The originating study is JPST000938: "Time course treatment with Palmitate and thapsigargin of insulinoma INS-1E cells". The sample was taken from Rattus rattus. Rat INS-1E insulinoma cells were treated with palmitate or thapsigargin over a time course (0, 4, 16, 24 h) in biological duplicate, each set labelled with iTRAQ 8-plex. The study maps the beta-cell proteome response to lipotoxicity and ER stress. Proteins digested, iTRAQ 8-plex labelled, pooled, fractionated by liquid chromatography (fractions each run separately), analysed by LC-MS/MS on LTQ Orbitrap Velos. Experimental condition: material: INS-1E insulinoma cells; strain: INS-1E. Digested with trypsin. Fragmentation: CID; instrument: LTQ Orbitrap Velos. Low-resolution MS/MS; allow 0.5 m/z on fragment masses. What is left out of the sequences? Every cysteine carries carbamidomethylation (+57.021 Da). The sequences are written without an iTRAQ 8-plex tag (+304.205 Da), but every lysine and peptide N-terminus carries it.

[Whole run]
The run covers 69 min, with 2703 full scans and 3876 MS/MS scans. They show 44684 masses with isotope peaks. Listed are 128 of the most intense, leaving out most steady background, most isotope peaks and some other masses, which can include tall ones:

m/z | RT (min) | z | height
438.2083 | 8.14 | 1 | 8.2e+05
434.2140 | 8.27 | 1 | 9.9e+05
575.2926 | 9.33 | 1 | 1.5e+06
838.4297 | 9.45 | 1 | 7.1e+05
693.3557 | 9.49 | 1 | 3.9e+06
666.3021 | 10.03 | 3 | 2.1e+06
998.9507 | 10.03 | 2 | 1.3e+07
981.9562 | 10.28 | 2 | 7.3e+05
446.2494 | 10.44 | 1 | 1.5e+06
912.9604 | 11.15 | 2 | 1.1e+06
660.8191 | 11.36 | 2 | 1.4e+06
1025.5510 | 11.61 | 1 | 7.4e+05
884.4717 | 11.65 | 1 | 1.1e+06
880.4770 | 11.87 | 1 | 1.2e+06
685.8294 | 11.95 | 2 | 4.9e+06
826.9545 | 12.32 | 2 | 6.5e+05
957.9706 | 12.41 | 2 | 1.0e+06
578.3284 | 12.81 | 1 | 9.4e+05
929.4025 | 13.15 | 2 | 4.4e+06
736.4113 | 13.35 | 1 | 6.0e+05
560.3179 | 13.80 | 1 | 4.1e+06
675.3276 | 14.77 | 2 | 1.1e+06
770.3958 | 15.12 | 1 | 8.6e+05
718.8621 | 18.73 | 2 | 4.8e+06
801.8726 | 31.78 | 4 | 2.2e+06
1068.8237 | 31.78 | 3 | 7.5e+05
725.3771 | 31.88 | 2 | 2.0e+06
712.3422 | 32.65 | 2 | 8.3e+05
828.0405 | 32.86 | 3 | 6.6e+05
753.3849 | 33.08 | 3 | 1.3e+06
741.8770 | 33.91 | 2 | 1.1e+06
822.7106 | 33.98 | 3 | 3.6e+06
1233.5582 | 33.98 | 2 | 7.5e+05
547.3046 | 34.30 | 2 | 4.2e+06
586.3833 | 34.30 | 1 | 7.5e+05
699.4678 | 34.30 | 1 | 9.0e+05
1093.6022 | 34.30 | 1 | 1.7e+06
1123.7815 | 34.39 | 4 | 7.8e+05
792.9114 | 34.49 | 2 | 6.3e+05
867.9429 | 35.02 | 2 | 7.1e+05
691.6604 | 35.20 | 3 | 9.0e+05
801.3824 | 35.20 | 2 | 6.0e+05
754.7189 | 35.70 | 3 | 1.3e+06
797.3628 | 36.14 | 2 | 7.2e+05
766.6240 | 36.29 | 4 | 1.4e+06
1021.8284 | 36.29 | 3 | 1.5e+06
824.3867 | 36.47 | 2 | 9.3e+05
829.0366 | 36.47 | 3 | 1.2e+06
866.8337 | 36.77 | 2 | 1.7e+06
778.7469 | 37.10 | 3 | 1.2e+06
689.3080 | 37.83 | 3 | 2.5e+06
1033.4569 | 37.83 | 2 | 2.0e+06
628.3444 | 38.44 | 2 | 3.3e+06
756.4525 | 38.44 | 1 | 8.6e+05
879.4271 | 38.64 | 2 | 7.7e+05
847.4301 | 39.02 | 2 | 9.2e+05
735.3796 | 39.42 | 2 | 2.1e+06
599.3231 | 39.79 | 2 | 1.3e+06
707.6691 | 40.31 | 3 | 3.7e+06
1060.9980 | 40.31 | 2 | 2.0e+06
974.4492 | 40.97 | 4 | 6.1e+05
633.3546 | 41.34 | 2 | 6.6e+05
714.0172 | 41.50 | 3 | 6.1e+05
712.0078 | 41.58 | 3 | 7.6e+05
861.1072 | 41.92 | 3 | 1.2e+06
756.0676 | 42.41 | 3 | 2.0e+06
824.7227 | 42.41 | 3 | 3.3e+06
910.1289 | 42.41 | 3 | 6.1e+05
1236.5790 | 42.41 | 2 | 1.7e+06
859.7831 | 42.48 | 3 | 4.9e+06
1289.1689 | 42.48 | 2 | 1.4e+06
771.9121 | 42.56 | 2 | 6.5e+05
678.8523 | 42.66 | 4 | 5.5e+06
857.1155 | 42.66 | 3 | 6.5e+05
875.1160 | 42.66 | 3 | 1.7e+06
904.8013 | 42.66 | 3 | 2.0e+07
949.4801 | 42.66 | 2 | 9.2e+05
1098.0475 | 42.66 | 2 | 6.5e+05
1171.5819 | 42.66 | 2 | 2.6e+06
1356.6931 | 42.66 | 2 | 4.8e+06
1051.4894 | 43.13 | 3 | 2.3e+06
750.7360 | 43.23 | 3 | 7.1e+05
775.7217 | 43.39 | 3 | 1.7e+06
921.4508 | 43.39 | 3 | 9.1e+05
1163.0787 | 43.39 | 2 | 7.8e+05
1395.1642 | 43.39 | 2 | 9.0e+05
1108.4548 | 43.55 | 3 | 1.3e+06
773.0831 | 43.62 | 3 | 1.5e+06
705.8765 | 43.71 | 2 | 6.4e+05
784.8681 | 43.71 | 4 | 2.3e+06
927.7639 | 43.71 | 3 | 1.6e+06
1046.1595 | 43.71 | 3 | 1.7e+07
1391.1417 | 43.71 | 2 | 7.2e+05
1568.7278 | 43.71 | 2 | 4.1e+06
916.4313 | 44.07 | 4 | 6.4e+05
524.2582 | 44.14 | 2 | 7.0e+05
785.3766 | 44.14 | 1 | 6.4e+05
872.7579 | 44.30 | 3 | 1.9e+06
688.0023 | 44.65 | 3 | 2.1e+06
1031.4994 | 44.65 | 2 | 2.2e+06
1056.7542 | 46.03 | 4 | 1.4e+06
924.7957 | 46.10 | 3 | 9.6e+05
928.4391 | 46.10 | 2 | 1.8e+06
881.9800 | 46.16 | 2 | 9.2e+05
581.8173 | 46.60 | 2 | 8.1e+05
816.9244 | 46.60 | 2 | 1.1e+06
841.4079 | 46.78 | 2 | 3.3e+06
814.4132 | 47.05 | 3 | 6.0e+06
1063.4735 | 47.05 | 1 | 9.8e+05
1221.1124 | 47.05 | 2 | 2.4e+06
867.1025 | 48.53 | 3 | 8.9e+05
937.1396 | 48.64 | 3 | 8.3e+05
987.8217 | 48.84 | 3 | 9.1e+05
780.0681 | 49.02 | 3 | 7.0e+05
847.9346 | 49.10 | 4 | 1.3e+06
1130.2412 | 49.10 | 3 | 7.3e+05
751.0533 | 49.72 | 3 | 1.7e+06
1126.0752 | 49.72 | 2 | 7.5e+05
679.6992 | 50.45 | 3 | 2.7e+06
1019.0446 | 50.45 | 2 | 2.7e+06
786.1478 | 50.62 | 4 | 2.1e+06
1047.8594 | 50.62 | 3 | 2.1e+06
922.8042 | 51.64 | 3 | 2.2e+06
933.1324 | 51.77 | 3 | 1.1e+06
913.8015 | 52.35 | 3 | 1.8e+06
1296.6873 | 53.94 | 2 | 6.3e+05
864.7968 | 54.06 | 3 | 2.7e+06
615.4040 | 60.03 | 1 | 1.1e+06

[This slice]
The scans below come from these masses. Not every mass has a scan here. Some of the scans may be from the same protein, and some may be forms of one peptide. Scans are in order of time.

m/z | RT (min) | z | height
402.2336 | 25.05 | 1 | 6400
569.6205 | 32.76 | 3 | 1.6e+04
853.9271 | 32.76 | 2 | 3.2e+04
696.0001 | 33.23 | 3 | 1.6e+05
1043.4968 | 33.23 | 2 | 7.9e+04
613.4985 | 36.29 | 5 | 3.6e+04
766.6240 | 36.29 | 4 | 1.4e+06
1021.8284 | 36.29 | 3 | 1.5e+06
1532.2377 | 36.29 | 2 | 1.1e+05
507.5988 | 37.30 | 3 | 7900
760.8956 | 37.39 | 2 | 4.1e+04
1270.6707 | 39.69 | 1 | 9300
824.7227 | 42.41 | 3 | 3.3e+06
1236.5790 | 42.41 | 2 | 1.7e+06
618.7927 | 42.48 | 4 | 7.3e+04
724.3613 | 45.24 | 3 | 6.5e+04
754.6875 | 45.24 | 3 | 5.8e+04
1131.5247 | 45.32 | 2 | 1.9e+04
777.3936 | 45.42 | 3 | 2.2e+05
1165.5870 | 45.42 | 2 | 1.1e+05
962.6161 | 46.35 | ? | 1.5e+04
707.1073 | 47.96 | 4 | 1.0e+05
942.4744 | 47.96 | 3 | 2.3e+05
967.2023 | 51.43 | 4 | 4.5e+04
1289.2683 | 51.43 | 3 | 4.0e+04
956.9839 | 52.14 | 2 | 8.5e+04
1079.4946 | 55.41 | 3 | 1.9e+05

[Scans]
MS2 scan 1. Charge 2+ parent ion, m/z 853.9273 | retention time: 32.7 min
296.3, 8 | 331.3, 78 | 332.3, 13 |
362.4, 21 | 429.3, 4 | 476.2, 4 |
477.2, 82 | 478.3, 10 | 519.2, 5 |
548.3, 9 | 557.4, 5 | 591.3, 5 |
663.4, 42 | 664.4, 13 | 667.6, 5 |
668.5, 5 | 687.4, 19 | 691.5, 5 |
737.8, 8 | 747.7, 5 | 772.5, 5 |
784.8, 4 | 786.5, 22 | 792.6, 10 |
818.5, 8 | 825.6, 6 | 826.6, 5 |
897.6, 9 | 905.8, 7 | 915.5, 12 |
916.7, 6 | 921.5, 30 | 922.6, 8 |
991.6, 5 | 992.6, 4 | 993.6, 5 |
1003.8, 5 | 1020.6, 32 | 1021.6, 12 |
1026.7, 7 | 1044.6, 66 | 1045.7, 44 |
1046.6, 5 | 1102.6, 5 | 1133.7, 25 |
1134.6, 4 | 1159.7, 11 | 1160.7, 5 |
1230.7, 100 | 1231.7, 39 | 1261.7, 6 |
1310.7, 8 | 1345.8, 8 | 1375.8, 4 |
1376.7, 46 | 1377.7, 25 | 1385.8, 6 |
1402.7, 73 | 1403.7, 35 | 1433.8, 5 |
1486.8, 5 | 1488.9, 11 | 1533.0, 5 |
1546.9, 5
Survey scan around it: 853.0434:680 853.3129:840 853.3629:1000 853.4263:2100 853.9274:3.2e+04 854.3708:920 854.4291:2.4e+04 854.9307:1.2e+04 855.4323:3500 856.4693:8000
Potential peptides:
* GDADEEVIQDGVR, 99%
From: Iron-sulfur cluster assembly 1 homolog, mitochondrial (Isca1, Q80W96, Rattus norvegicus)
Peak assignments:
331.3  y3
687.4  y6
786.5  y7
915.5  y8
1044.6  y9
1159.7  y10
1230.7  y11
1345.8  y12
362.4  b1
477.2  b2
548.3  b3
663.4  b4
792.6  b5
921.5  b6
1020.6  b7
1133.7  b8
1261.7  b9
1376.7  b10
1433.8  b11
429.3  y4-NH3
557.4  y5-NH3
897.6  y8-H2O
1026.7  y9-H2O
478.3  b2 M+1
664.4  b4 M+1
916.7  y8 M+1
922.6  b6 M+1
1021.6  b7 M+1
1045.7  y9 M+1
1134.6  b8 M+1
1160.7  y10 M+1
1231.7  y11 M+1
1377.7  b10 M+1

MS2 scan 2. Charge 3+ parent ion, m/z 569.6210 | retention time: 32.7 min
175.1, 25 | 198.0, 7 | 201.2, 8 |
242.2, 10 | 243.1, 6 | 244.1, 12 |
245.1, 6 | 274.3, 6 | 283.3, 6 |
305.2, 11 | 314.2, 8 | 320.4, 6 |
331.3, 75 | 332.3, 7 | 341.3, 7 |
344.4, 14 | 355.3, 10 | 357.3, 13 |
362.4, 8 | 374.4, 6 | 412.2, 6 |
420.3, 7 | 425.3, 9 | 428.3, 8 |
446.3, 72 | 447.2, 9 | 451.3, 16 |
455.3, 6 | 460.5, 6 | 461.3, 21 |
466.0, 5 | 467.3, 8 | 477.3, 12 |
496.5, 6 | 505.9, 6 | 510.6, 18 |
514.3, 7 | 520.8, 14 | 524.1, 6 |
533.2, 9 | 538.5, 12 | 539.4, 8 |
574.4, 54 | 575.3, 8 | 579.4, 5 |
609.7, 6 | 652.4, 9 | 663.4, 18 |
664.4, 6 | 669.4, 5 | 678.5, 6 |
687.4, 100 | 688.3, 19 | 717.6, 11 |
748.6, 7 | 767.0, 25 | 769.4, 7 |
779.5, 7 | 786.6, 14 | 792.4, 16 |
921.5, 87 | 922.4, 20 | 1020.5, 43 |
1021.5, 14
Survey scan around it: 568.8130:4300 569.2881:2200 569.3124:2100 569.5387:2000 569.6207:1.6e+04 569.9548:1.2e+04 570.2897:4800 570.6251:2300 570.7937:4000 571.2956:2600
Same neutral mass as scan 1, at another charge and at about the same time. Shared peaks include scan 1's b2, b4, b5, b6, b7, y3, y6 and y7.
Potential peptides:
* GDADEEVIQDGVR, 99%
From: Iron-sulfur cluster assembly 1 homolog, mitochondrial (Isca1, Q80W96, Rattus norvegicus)
Peak assignments:
175.1  y1
274.3  y2
331.3  y3
446.3  y4
574.4  y5
687.4  y6
344.4  y6^2+
786.6  y7
362.4  b1
477.3  b2
663.4  b4
792.4  b5
921.5  b6
461.3  b6^2+
1020.5  b7
717.6  b11^2+
767.0  b12^2+
314.2  y3-NH3
428.3  y4-H2O
669.4  y6-H2O
769.4  y7-NH3
447.2  y4 M+1
575.3  y5 M+1
688.3  y6 M+1
922.4  b6 M+1
1021.5  b7 M+1

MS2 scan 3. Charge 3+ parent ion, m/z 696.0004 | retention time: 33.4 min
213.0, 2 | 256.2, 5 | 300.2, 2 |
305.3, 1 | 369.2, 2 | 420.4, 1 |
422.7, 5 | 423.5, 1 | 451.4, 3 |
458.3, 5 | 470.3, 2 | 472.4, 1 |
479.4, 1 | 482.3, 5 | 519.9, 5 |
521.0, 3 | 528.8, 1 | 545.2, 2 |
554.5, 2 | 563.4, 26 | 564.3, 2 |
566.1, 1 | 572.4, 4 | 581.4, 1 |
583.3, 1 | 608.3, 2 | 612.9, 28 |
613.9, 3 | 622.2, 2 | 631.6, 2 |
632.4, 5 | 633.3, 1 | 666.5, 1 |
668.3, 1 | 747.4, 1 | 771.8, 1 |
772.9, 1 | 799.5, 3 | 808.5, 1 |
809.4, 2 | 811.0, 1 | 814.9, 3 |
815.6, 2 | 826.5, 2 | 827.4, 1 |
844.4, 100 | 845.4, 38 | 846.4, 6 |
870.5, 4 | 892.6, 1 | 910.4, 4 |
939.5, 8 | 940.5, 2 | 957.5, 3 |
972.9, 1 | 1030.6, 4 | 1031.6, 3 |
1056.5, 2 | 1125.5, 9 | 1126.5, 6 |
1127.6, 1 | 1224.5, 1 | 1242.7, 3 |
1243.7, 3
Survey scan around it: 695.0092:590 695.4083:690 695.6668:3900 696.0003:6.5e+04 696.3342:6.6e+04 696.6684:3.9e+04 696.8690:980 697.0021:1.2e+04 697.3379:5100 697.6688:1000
Potential peptides:
* TDYN[+0.9840]ASVSVPDSSGPER, 95%
From: Heterogeneous nuclear ribonucleoprotein K (Hnrnpk, P61980, Rattus norvegicus)
Peak assignments:
458.3  y4
632.4  y6
844.4  y8
422.7  y8^2+
1030.6  y10
799.5  b4
870.5  b5
957.5  b6
1056.5  b7
572.4  b8^2+
1242.7  b9
814.9  b13^2+
826.5  y8-H2O
939.5  b6-H2O
1125.5  b8-H2O
563.4  b8-H2O^2+
612.9  b9-H2O^2+
633.3  y6 M+1
827.4  y8-H2O M+1
845.4  y8 M+1
940.5  b6-H2O M+1
1031.6  y10 M+1
1126.5  b8-H2O M+1
1243.7  b9 M+1

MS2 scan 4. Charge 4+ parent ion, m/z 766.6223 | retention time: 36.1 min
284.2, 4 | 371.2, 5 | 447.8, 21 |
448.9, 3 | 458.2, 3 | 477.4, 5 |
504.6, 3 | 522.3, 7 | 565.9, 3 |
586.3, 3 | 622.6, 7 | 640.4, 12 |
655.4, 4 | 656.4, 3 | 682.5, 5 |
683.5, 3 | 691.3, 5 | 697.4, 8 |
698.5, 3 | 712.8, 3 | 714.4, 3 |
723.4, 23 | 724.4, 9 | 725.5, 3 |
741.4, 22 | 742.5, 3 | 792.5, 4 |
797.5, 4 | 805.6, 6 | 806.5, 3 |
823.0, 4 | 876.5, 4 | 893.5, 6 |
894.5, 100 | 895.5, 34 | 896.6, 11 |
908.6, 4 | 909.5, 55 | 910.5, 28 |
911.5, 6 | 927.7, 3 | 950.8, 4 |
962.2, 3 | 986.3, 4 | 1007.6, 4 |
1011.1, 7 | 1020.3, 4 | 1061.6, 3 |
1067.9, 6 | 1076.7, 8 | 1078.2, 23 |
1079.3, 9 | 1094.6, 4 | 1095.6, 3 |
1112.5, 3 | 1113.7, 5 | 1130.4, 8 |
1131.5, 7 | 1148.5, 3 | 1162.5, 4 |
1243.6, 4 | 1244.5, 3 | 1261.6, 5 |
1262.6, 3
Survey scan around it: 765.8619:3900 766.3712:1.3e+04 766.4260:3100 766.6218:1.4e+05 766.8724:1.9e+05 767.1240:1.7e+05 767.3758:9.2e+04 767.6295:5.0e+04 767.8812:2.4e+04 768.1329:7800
Potential peptides:
* GDYTPAPGTDSSQSSDVSLPDCKA, 99%
From: MHC class I heavy chain (A0A5B8HT80, Rattus norvegicus)
Peak assignments:
682.5  y3
797.5  y4
894.5  y5
447.8  y5^2+
1007.6  y6
1094.6  y7
1078.2  y18^2+
1113.7  y19^2+
477.4  b2
640.4  b3
741.4  b4
909.5  b6
876.5  y5-H2O
723.4  b4-H2O
1076.7  b19-H2O^2+
683.5  y3 M+1
724.4  b4-H2O M+1
742.5  b4 M+1
895.5  y5 M+1
910.5  b6 M+1
1095.6  y7 M+1

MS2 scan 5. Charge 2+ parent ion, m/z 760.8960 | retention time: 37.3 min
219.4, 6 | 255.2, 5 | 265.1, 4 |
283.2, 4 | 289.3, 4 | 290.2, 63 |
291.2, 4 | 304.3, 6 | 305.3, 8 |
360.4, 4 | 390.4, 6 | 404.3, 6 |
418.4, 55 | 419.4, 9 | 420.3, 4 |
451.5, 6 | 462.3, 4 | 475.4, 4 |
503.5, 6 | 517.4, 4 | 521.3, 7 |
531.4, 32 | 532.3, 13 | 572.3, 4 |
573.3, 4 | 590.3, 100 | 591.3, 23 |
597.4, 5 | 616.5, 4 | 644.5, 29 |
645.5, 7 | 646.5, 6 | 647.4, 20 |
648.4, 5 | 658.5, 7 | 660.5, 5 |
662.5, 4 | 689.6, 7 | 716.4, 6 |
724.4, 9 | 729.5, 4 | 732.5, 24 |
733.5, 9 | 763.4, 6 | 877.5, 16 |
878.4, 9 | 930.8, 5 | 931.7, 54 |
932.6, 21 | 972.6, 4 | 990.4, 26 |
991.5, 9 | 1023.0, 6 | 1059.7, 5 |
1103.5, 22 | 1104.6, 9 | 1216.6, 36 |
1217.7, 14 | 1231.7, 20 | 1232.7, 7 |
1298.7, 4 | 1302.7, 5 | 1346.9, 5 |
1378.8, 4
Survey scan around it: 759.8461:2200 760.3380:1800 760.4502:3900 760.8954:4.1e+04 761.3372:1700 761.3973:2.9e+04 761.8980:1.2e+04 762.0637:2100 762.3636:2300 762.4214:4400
Potential peptides:
* LLIDGDGAGDDR, 99%
From: THO complex subunit 7 (Thoc7, A0A8I6ABD9, Rattus norvegicus)
Peak assignments:
290.2  y2
462.3  y4
590.3  y6
877.5  y9
990.4  y10
1103.5  y11
418.4  b1
531.4  b2
644.5  b3
931.7  b6
1059.7  b8
1231.7  b10
1346.9  b11
572.3  y6-H2O
390.4  a1
503.5  a2
616.5  a3
419.4  b1 M+1
532.3  b2 M+1
591.3  y6 M+1
645.5  b3 M+1
878.4  y9 M+1
932.6  b6 M+1
991.5  y10 M+1
1104.6  y11 M+1
1232.7  b10 M+1

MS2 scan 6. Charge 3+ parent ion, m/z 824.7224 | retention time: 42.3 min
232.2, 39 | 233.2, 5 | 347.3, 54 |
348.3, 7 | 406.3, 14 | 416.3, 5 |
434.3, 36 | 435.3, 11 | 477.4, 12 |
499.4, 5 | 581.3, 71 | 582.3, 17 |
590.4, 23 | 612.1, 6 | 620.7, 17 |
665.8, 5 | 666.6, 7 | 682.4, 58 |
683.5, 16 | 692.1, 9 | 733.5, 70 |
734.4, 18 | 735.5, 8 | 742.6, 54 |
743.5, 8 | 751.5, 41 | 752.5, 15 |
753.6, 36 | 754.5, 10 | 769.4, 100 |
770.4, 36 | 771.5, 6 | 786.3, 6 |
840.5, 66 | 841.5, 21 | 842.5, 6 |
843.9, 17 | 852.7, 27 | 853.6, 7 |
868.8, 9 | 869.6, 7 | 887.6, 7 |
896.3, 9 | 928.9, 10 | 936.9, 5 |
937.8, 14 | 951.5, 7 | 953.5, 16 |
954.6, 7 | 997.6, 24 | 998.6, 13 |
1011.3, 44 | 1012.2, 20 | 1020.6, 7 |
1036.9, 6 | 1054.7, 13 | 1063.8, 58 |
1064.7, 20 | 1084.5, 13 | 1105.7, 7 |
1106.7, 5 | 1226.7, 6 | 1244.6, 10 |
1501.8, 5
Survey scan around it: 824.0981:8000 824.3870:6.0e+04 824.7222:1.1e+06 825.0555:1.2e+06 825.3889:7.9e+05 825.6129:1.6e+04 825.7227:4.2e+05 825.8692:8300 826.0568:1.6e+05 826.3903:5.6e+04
Potential peptides:
* TALYDESCSSTLASTFSN[+0.9840]GR, 95%
From: Neuroendocrine convertase 2 (Pcsk2, P28841, Rattus norvegicus)
Peak assignments:
232.2  y2
347.3  y3
434.3  y4
581.3  y5
682.4  y6
769.4  y7
840.5  y8
953.5  y9
406.3  b1
477.4  b2
590.4  b3
753.6  b4
997.6  b6
499.4  b6^2+
1084.5  b7
1244.6  b8
852.7  b13^2+
896.3  b14^2+
1063.8  b17^2+
416.3  y4-H2O
1226.7  b8-H2O
1501.8  b11-H2O
751.5  b11-H2O^2+
1011.3  b16-H2O^2+
1054.7  b17-H2O^2+ or y10
435.3  y4 M+1
582.3  y5 M+1
683.5  y6 M+1
754.5  b4 M+1
770.4  y7 M+1
841.5  y8 M+1
954.6  y9 M+1

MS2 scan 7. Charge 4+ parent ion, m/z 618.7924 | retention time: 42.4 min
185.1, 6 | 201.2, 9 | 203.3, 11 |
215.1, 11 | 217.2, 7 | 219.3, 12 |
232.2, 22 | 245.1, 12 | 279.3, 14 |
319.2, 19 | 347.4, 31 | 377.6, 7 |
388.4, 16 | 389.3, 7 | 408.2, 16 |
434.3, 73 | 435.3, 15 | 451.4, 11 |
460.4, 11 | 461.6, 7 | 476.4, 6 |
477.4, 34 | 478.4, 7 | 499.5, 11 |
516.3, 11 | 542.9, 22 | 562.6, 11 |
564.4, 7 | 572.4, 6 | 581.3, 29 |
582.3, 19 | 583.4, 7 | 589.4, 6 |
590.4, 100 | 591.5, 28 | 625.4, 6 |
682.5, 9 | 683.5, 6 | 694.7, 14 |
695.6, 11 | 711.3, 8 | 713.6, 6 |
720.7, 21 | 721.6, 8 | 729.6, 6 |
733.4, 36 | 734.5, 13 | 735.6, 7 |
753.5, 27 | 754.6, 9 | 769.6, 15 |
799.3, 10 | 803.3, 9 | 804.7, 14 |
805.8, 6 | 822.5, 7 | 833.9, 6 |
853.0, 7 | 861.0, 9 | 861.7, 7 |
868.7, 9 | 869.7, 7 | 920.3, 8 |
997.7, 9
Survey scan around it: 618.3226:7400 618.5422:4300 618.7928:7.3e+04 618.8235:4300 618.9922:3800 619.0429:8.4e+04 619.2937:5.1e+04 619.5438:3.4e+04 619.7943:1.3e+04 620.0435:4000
Same neutral mass as scan 6, at another charge and at about the same time. Shared peaks include that scan's b3, b4, b6, y2, y3, y4, y5 and y6.
Potential peptides:
* TALYDESCSSTLASTFSN[+0.9840]GR, 98%
From: Neuroendocrine convertase 2 (Pcsk2, P28841, Rattus norvegicus)
Peak assignments:
232.2  y2
347.4  y3
434.3  y4
581.3  y5
682.5  y6
803.3  y15^2+
477.4  b2
590.4  b3
753.5  b4
997.7  b6
564.4  y5-NH3
572.4  b3-H2O
435.3  y4 M+1
478.4  b2 M+1
591.5  b3 M+1
754.6  b4 M+1

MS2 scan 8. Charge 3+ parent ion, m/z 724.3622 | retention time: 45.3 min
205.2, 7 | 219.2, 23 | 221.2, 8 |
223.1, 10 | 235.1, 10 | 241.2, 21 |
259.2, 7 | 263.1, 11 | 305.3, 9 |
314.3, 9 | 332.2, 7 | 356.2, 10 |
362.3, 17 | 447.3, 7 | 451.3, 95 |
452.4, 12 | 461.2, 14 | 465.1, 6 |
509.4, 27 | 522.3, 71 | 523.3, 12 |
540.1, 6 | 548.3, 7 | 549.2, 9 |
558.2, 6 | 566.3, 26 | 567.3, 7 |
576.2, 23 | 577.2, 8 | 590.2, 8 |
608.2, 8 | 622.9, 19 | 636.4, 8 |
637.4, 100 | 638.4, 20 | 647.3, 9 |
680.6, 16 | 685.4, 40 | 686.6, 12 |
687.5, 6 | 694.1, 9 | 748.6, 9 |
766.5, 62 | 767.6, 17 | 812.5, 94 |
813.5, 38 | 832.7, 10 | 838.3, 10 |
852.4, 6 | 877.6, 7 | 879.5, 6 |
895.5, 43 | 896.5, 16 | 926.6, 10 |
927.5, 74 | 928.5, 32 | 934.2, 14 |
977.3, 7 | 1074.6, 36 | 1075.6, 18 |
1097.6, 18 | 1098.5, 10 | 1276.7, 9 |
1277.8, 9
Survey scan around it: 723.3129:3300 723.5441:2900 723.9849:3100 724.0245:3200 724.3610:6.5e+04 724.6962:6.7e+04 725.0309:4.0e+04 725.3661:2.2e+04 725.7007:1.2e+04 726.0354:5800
Potential peptides:
* GFGFVDFN[+0.9840]SEEDAK, 90%
From: Nucleolin (Ncl, P13383, Rattus norvegicus)
Peak assignments:
451.3  y1
522.3  y2
637.4  y3
766.5  y4
895.5  y5
1097.6  y7
549.2  y7^2+
622.9  y8^2+
680.6  y9^2+
362.3  b1
509.4  b2
566.3  b3
812.5  b5
927.5  b6
1074.6  b7
1276.7  b9
877.6  y5-H2O
548.3  b3-H2O
685.4  a4
452.4  y1 M+1
523.3  y2 M+1
567.3  b3 M+1
638.4  y3 M+1
767.6  y4 M+1
813.5  b5 M+1
896.5  y5 M+1
928.5  b6 M+1
1075.6  b7 M+1
1098.5  y7 M+1

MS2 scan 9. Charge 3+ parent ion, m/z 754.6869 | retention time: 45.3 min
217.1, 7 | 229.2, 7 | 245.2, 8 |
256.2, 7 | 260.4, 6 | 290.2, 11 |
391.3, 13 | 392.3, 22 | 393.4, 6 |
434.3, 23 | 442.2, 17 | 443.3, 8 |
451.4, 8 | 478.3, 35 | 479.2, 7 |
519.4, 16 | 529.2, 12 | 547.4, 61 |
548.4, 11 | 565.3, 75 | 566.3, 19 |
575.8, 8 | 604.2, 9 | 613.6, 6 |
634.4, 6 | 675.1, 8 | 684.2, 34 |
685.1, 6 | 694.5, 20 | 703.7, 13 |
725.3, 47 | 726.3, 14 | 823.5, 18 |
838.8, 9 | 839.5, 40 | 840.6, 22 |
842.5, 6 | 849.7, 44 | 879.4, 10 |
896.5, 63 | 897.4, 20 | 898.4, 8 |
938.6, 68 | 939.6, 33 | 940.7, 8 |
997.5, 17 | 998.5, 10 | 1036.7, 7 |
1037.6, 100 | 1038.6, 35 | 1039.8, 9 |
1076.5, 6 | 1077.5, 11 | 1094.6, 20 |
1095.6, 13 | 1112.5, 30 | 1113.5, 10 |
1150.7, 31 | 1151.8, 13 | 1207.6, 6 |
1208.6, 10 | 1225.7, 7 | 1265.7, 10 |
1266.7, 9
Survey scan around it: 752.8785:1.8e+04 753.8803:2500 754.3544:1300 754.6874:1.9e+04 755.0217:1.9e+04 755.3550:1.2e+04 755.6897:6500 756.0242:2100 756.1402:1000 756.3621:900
Potential peptides:
* EIFEDVIDTGNCSSTDR, 99%
From: Cellular inhibitor of PP2A (Cip2a, D3ZF50, Rattus norvegicus)
Peak assignments:
290.2  y2
391.3  y3
478.3  y4
565.3  y5
725.3  y6
839.5  y7
896.5  y8
997.5  y9
1112.5  y10
1225.7  y11
613.6  y11^2+
434.3  b1
547.4  b2
694.5  b3
823.5  b4
938.6  b5
1037.6  b6
1150.7  b7
1265.7  b8
684.2  b9^2+
849.7  b12^2+
879.4  y8-NH3
1207.6  y11-H2O
675.1  b9-H2O^2+
703.7  b10-H2O^2+
519.4  a2
479.2  y4 M+1
548.4  b2 M+1
566.3  y5 M+1
726.3  y6 M+1
840.6  y7 M+1
897.4  y8 M+1
939.6  b5 M+1
998.5  y9 M+1
1038.6  b6 M+1
1113.5  y10 M+1
1151.8  b7 M+1
1266.7  b8 M+1

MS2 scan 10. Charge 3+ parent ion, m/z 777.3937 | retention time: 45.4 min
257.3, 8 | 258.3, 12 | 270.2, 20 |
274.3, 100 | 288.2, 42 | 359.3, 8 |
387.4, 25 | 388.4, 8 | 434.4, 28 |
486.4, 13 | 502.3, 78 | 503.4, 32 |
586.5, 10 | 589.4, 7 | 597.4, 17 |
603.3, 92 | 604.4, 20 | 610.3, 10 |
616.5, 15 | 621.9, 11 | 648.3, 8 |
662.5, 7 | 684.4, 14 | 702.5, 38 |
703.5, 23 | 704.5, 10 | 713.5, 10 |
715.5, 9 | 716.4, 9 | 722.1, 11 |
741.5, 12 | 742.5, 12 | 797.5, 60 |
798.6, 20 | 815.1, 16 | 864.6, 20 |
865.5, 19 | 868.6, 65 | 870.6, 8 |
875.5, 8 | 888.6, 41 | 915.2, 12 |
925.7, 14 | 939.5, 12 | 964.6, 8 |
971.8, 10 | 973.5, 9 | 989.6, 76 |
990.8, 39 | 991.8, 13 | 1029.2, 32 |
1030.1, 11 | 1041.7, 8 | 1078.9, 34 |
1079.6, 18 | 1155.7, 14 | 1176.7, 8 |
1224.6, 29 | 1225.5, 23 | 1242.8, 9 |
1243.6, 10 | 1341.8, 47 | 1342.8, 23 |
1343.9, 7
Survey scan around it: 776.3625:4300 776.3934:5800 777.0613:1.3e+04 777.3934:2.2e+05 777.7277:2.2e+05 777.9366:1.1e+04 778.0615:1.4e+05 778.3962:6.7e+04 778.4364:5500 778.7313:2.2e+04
Potential peptides:
* EYSIAGDDSVTEGVTDLVR, 99%
From: Small G protein signaling modulator 3 (Sgsm3, Q6P6R7, Rattus norvegicus)
Peak assignments:
274.3  y2
387.4  y3
502.3  y4
603.3  y5
702.5  y6
888.6  y8
989.6  y9
434.4  b1
597.4  b2
684.4  b3
797.5  b4
868.6  b5
925.7  b6
1155.7  b8
1242.8  b9
621.9  b9^2+
1341.8  b10
722.1  b11^2+
864.6  b14^2+
915.2  b15^2+
1029.2  b17^2+
1078.9  b18^2+
257.3  y2-NH3
586.5  y5-NH3
741.5  y7-H2O
742.5  y7-NH3
870.6  y8-H2O
486.4  y9-H2O^2+
662.5  b10-H2O^2+
815.1  b13^2+ or y16-H2O^2+
388.4  y3 M+1
503.4  y4 M+1
604.4  y5 M+1
798.6  b4 M+1
990.8  y9 M+1
1342.8  b10 M+1

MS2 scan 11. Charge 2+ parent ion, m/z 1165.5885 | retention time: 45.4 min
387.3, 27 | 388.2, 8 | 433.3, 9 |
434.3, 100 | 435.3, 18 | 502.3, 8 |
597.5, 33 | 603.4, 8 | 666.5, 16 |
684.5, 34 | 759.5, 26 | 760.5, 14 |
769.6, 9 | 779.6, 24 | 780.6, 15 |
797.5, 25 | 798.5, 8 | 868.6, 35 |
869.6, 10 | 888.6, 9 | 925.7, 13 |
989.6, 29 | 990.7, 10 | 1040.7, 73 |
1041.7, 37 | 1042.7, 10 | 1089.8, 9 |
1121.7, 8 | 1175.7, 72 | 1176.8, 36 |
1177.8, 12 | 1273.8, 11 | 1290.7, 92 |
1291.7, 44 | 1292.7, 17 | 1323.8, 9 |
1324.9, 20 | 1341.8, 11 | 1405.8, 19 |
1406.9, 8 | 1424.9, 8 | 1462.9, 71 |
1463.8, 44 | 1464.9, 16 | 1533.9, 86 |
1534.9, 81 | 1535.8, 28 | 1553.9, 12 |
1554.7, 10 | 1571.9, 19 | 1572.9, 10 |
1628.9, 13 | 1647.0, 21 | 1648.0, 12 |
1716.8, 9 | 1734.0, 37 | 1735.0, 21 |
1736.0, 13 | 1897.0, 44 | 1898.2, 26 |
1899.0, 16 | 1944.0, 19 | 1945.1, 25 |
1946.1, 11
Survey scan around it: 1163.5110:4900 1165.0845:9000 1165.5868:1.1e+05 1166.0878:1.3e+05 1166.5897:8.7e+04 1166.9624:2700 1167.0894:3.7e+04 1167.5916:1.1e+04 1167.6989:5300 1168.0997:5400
The same neutral mass as scan 10, in a different charge state and at about the same time. Recurring here: scan 10's b5, b6, b10, y3, y4, y5, y8 and y9.
Potential peptides:
* EYSIAGDDSVTEGVTDLVR, 99%
From: Small G protein signaling modulator 3 (Sgsm3, Q6P6R7, Rattus norvegicus)
Peak assignments:
387.3  y3
502.3  y4
603.4  y5
759.5  y7
888.6  y8
989.6  y9
1175.7  y11
1290.7  y12
1405.8  y13
1462.9  y14
1533.9  y15
1647.0  y16
1734.0  y17
1897.0  y18
434.3  b1
597.5  b2
684.5  b3
797.5  b4
868.6  b5
925.7  b6
1040.7  b7
1341.8  b10
1571.9  b12
1944.0  b16
1273.8  y12-NH3
666.5  b3-H2O
779.6  b4-H2O
1323.8  b10-H2O
1424.9  b11-H2O
1553.9  b12-H2O
769.6  a4
1628.9  b13 or y16-H2O
388.2  y3 M+1
435.3  b1 M+1
760.5  y7 M+1
780.6  b4-H2O M+1
798.5  b4 M+1
869.6  b5 M+1
990.7  y9 M+1
1041.7  b7 M+1
1176.8  y11 M+1
1291.7  y12 M+1
1406.9  y13 M+1
1463.8  y14 M+1
1534.9  y15 M+1
1554.7  b12-H2O M+1
1572.9  b12 M+1
1648.0  y16 M+1
1735.0  y17 M+1
1898.2  y18 M+1
1945.1  b16 M+1

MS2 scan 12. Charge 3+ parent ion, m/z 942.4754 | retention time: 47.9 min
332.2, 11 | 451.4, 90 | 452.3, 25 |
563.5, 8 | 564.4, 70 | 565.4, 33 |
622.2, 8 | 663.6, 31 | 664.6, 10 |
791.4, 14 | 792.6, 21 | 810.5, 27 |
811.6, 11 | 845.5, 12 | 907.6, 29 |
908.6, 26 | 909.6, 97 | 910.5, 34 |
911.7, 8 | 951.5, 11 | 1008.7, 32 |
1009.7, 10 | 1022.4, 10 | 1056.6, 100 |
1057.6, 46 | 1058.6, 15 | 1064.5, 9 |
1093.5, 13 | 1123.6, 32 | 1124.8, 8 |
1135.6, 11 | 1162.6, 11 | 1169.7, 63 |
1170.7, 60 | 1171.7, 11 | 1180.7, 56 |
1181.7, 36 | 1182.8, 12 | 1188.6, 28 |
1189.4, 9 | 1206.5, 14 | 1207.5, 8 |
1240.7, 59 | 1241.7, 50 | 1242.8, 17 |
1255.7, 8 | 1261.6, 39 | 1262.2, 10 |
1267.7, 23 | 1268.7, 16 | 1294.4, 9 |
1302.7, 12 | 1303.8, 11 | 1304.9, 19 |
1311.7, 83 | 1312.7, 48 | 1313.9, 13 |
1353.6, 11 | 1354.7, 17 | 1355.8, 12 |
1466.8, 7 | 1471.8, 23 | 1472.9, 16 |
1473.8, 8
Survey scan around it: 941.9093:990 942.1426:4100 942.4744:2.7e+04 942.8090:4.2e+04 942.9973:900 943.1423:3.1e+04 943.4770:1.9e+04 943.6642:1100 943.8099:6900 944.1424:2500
Potential peptides:
* FDDGAVFLAACSSGDTDEVLK, 99%
From: Protein phosphatase 1 regulatory subunit 12A (Ppp1r12a, Q10728, Rattus norvegicus)
Peak assignments:
451.4  y1
564.4  y2
663.6  y3
792.6  y4
907.6  y5
1008.7  y6
1123.6  y7
1180.7  y8
1267.7  y9
1354.7  y10
810.5  b5
1056.6  b7
1169.7  b8
1240.7  b9
1311.7  b10
1471.8  b11
1162.6  y8-H2O
909.6  b15^2+ or b6
565.4  y2 M+1
664.6  y3 M+1
811.6  b5 M+1
1009.7  y6 M+1
1057.6  b7 M+1
1124.8  y7 M+1
1181.7  y8 M+1
1241.7  b9 M+1
1268.7  y9 M+1
1312.7  b10 M+1
1355.8  y10 M+1
1472.9  b11 M+1

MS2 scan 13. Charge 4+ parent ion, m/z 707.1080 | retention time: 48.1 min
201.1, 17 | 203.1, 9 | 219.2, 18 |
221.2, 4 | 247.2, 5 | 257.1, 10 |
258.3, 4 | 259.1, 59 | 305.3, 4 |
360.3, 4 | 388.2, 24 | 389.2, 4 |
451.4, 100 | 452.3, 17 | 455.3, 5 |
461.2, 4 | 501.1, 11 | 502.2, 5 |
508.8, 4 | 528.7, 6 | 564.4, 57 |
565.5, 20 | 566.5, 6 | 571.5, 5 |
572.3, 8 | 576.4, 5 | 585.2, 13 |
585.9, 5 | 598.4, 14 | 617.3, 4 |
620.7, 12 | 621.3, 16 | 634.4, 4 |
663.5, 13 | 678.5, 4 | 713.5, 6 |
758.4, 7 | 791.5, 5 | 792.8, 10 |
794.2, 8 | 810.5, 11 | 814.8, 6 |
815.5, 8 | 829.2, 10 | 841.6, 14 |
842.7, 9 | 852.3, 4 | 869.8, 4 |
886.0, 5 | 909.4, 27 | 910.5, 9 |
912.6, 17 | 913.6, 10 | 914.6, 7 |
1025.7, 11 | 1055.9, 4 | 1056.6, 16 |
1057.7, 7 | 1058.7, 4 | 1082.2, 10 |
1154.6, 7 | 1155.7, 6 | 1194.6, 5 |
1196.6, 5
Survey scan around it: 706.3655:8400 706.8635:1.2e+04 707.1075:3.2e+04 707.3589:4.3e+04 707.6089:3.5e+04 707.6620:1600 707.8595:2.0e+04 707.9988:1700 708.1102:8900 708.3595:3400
The same neutral mass as scan 12, in a different charge state and at about the same time. Shared peaks include scan 12's b5, b7, y1, y2 and y3.
Potential peptides:
* FDDGAVFLAACSSGDTDEVLK, 99%
From: Protein phosphatase 1 regulatory subunit 12A (Ppp1r12a, Q10728, Rattus norvegicus)
Peak assignments:
451.4  y1
564.4  y2
663.5  y3
634.4  y9^2+
829.2  y13^2+
810.5  b5
1056.6  b7
1082.2  b18^2+
909.4  b6 or b15^2+
565.5  y2 M+1
1057.7  b7 M+1

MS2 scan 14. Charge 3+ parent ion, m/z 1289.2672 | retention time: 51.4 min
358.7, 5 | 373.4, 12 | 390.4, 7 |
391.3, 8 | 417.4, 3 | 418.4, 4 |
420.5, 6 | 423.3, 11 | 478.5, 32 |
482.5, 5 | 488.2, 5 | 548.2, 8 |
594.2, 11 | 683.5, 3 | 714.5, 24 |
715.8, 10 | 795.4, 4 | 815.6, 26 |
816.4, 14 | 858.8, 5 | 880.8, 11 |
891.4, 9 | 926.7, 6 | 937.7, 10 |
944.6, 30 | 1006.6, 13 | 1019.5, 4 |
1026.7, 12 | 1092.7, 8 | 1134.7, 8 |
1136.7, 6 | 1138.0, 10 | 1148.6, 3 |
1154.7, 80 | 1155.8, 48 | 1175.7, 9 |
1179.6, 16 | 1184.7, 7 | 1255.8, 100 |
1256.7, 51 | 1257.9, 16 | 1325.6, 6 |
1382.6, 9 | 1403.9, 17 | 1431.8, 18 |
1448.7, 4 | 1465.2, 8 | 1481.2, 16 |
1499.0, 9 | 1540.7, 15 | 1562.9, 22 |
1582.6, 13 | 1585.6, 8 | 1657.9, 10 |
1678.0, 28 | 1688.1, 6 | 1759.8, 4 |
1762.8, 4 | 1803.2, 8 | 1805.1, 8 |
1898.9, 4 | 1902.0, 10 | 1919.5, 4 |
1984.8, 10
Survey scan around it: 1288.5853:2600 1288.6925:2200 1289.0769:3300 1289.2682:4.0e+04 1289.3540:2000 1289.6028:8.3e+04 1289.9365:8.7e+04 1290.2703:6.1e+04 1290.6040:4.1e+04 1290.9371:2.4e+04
Potential peptides:
* LTYSQEM[+15.9949]CDNIQDM[+15.9949]LGDLFTPIETPEAQNR, 90%
From: Syntaxin binding protein 5L (Stxbp5l, D3ZU84, Rattus norvegicus)
Peak assignments:
417.4  y3
714.5  y6
815.6  y7
944.6  y8
1154.7  y10
1255.8  y11
1688.1  y15
418.4  b1
1026.7  b6
1448.7  b9
1562.9  b10
926.7  y8-H2O
1136.7  y10-H2O
1431.8  b9-NH3
1657.9  b11-H2O
1902.0  b13-NH3
390.4  a1
816.4  y7 M+1
1155.8  y10 M+1
1256.7  y11 M+1

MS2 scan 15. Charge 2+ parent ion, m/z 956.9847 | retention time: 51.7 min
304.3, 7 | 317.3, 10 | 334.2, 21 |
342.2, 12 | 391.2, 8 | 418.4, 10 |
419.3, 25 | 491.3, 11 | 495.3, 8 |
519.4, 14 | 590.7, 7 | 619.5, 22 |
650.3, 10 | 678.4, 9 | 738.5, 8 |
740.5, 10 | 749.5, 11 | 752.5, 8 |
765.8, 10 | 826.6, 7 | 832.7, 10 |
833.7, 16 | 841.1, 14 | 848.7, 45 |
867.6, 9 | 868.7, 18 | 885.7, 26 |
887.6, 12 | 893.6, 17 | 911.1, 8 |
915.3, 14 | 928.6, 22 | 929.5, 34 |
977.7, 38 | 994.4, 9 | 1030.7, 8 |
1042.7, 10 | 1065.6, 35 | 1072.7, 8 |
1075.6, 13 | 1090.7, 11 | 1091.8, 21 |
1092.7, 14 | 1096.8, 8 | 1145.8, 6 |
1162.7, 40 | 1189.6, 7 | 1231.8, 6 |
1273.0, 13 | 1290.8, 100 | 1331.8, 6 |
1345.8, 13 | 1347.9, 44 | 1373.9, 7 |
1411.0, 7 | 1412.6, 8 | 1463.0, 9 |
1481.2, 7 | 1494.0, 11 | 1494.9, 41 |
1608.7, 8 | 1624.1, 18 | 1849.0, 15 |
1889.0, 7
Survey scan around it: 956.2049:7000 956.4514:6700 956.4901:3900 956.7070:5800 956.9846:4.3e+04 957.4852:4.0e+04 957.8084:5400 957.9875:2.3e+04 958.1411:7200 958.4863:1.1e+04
Potential peptides:
* LLM[+15.9949]AVENAQGFEGVD, 99%
From: HECT-type E3 ubiquitin transferase (Nedd4l, A0A8I6AIV5, Rattus norvegicus)
Peak assignments:
419.3  y4
1065.6  y10
418.4  b1
678.4  b3
749.5  b4
848.7  b5
977.7  b6
1091.8  b7
1162.7  b8
1290.8  b9
1347.9  b10
1494.9  b11
1624.1  b12
1145.8  b8-NH3
1092.7  b7 M+1

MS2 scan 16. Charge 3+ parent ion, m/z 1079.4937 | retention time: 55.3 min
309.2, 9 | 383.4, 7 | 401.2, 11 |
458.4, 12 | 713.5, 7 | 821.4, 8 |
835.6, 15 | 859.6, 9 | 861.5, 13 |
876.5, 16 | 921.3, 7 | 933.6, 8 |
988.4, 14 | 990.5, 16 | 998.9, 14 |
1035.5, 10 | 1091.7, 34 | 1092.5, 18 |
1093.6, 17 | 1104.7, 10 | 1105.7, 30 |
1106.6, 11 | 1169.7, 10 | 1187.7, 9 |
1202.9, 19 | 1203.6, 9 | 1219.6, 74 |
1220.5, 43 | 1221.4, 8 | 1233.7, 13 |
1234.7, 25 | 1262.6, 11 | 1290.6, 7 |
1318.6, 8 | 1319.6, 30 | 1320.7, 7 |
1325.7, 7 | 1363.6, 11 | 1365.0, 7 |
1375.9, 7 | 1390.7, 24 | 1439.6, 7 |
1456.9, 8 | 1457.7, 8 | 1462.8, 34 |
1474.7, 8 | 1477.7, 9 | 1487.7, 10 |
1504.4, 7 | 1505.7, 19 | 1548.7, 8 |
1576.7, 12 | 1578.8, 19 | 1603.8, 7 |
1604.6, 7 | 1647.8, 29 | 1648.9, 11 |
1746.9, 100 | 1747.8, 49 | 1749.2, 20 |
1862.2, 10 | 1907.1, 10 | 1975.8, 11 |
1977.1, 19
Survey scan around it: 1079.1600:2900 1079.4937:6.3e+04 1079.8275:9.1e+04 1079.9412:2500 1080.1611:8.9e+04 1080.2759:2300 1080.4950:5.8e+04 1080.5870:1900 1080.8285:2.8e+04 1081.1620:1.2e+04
Potential peptides:
* M[+15.9949]YENFVEEVDAVDNGISQW[+31.9898]AEGEPR, 40%
From: MYG1 exonuclease (Myg1, Q641W2, Rattus norvegicus), if the peptide is right
Peak assignments:
458.4  y4
876.5  y7
1091.7  y9
1375.9  y12
1104.7  b6
1233.7  b7
1576.7  b10
1647.8  b11
1746.9  b12
1325.7  b20^2+
383.4  y3-H2O
1187.7  y10-NH3
988.4  b14^2+ or b5-NH3
1092.5  y9 M+1
1648.9  b11 M+1
1747.8  b12 M+1

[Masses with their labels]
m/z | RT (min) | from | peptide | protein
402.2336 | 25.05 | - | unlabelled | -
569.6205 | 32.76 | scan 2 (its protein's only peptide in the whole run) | GDADEEVIQDGVR | Isca1 (rests on one peptide)
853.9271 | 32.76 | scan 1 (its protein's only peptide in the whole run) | GDADEEVIQDGVR | Isca1 (rests on one peptide)
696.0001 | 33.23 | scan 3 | TDYN[+0.9840]ASVSVPDSSGPER | Hnrnpk
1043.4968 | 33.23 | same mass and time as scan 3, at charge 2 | TDYN[+0.9840]ASVSVPDSSGPER | Hnrnpk
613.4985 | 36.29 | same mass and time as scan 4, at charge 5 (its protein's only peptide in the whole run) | GDYTPAPGTDSSQSSDVSLPDCKA | MHC class I heavy chain (A0A5B8HT80) (rests on one peptide)
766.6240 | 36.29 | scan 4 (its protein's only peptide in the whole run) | GDYTPAPGTDSSQSSDVSLPDCKA | MHC class I heavy chain (A0A5B8HT80) (rests on one peptide)
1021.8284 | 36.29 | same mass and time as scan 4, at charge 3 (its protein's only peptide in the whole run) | GDYTPAPGTDSSQSSDVSLPDCKA | MHC class I heavy chain (A0A5B8HT80) (rests on one peptide)
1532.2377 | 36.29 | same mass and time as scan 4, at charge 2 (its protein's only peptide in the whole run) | GDYTPAPGTDSSQSSDVSLPDCKA | MHC class I heavy chain (A0A5B8HT80) (rests on one peptide)
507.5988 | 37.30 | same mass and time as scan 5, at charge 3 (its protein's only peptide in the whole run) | LLIDGDGAGDDR | Thoc7 (rests on one peptide)
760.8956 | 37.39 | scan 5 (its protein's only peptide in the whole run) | LLIDGDGAGDDR | Thoc7 (rests on one peptide)
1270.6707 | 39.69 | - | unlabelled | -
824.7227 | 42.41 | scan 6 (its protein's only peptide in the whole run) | TALYDESCSSTLASTFSN[+0.9840]GR | Pcsk2 (rests on one peptide)
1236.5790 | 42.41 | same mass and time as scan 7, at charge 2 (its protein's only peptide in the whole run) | TALYDESCSSTLASTFSN[+0.9840]GR | Pcsk2 (rests on one peptide)
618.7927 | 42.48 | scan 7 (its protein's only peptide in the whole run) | TALYDESCSSTLASTFSN[+0.9840]GR | Pcsk2 (rests on one peptide)
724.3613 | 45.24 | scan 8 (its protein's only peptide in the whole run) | GFGFVDFN[+0.9840]SEEDAK | Ncl (rests on one peptide)
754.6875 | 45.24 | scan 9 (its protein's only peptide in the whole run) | EIFEDVIDTGNCSSTDR | Cip2a (rests on one peptide)
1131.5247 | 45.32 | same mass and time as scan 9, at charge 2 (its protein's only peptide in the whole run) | EIFEDVIDTGNCSSTDR | Cip2a (rests on one peptide)
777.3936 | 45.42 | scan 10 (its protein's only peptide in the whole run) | EYSIAGDDSVTEGVTDLVR | Sgsm3 (rests on one peptide)
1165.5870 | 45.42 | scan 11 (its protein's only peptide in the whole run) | EYSIAGDDSVTEGVTDLVR | Sgsm3 (rests on one peptide)
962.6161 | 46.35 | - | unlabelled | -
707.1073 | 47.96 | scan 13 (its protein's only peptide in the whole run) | FDDGAVFLAACSSGDTDEVLK | Ppp1r12a (rests on one peptide)
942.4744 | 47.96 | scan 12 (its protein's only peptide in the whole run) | FDDGAVFLAACSSGDTDEVLK | Ppp1r12a (rests on one peptide)
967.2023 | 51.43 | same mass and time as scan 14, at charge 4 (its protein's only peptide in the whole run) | LTYSQEM[+15.9949]CDNIQDM[+15.9949]LGDLFTPIETPEAQNR | Stxbp5l (rests on one peptide)
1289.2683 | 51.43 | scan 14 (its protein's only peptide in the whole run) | LTYSQEM[+15.9949]CDNIQDM[+15.9949]LGDLFTPIETPEAQNR | Stxbp5l (rests on one peptide)
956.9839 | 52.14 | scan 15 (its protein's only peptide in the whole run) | LLM[+15.9949]AVENAQGFEGVD | Nedd4l (rests on one peptide)
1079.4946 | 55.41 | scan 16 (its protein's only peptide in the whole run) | M[+15.9949]YENFVEEVDAVDNGISQW[+31.9898]AEGEPR (only a guess) | Myg1, if the peptide is right (rests on one peptide)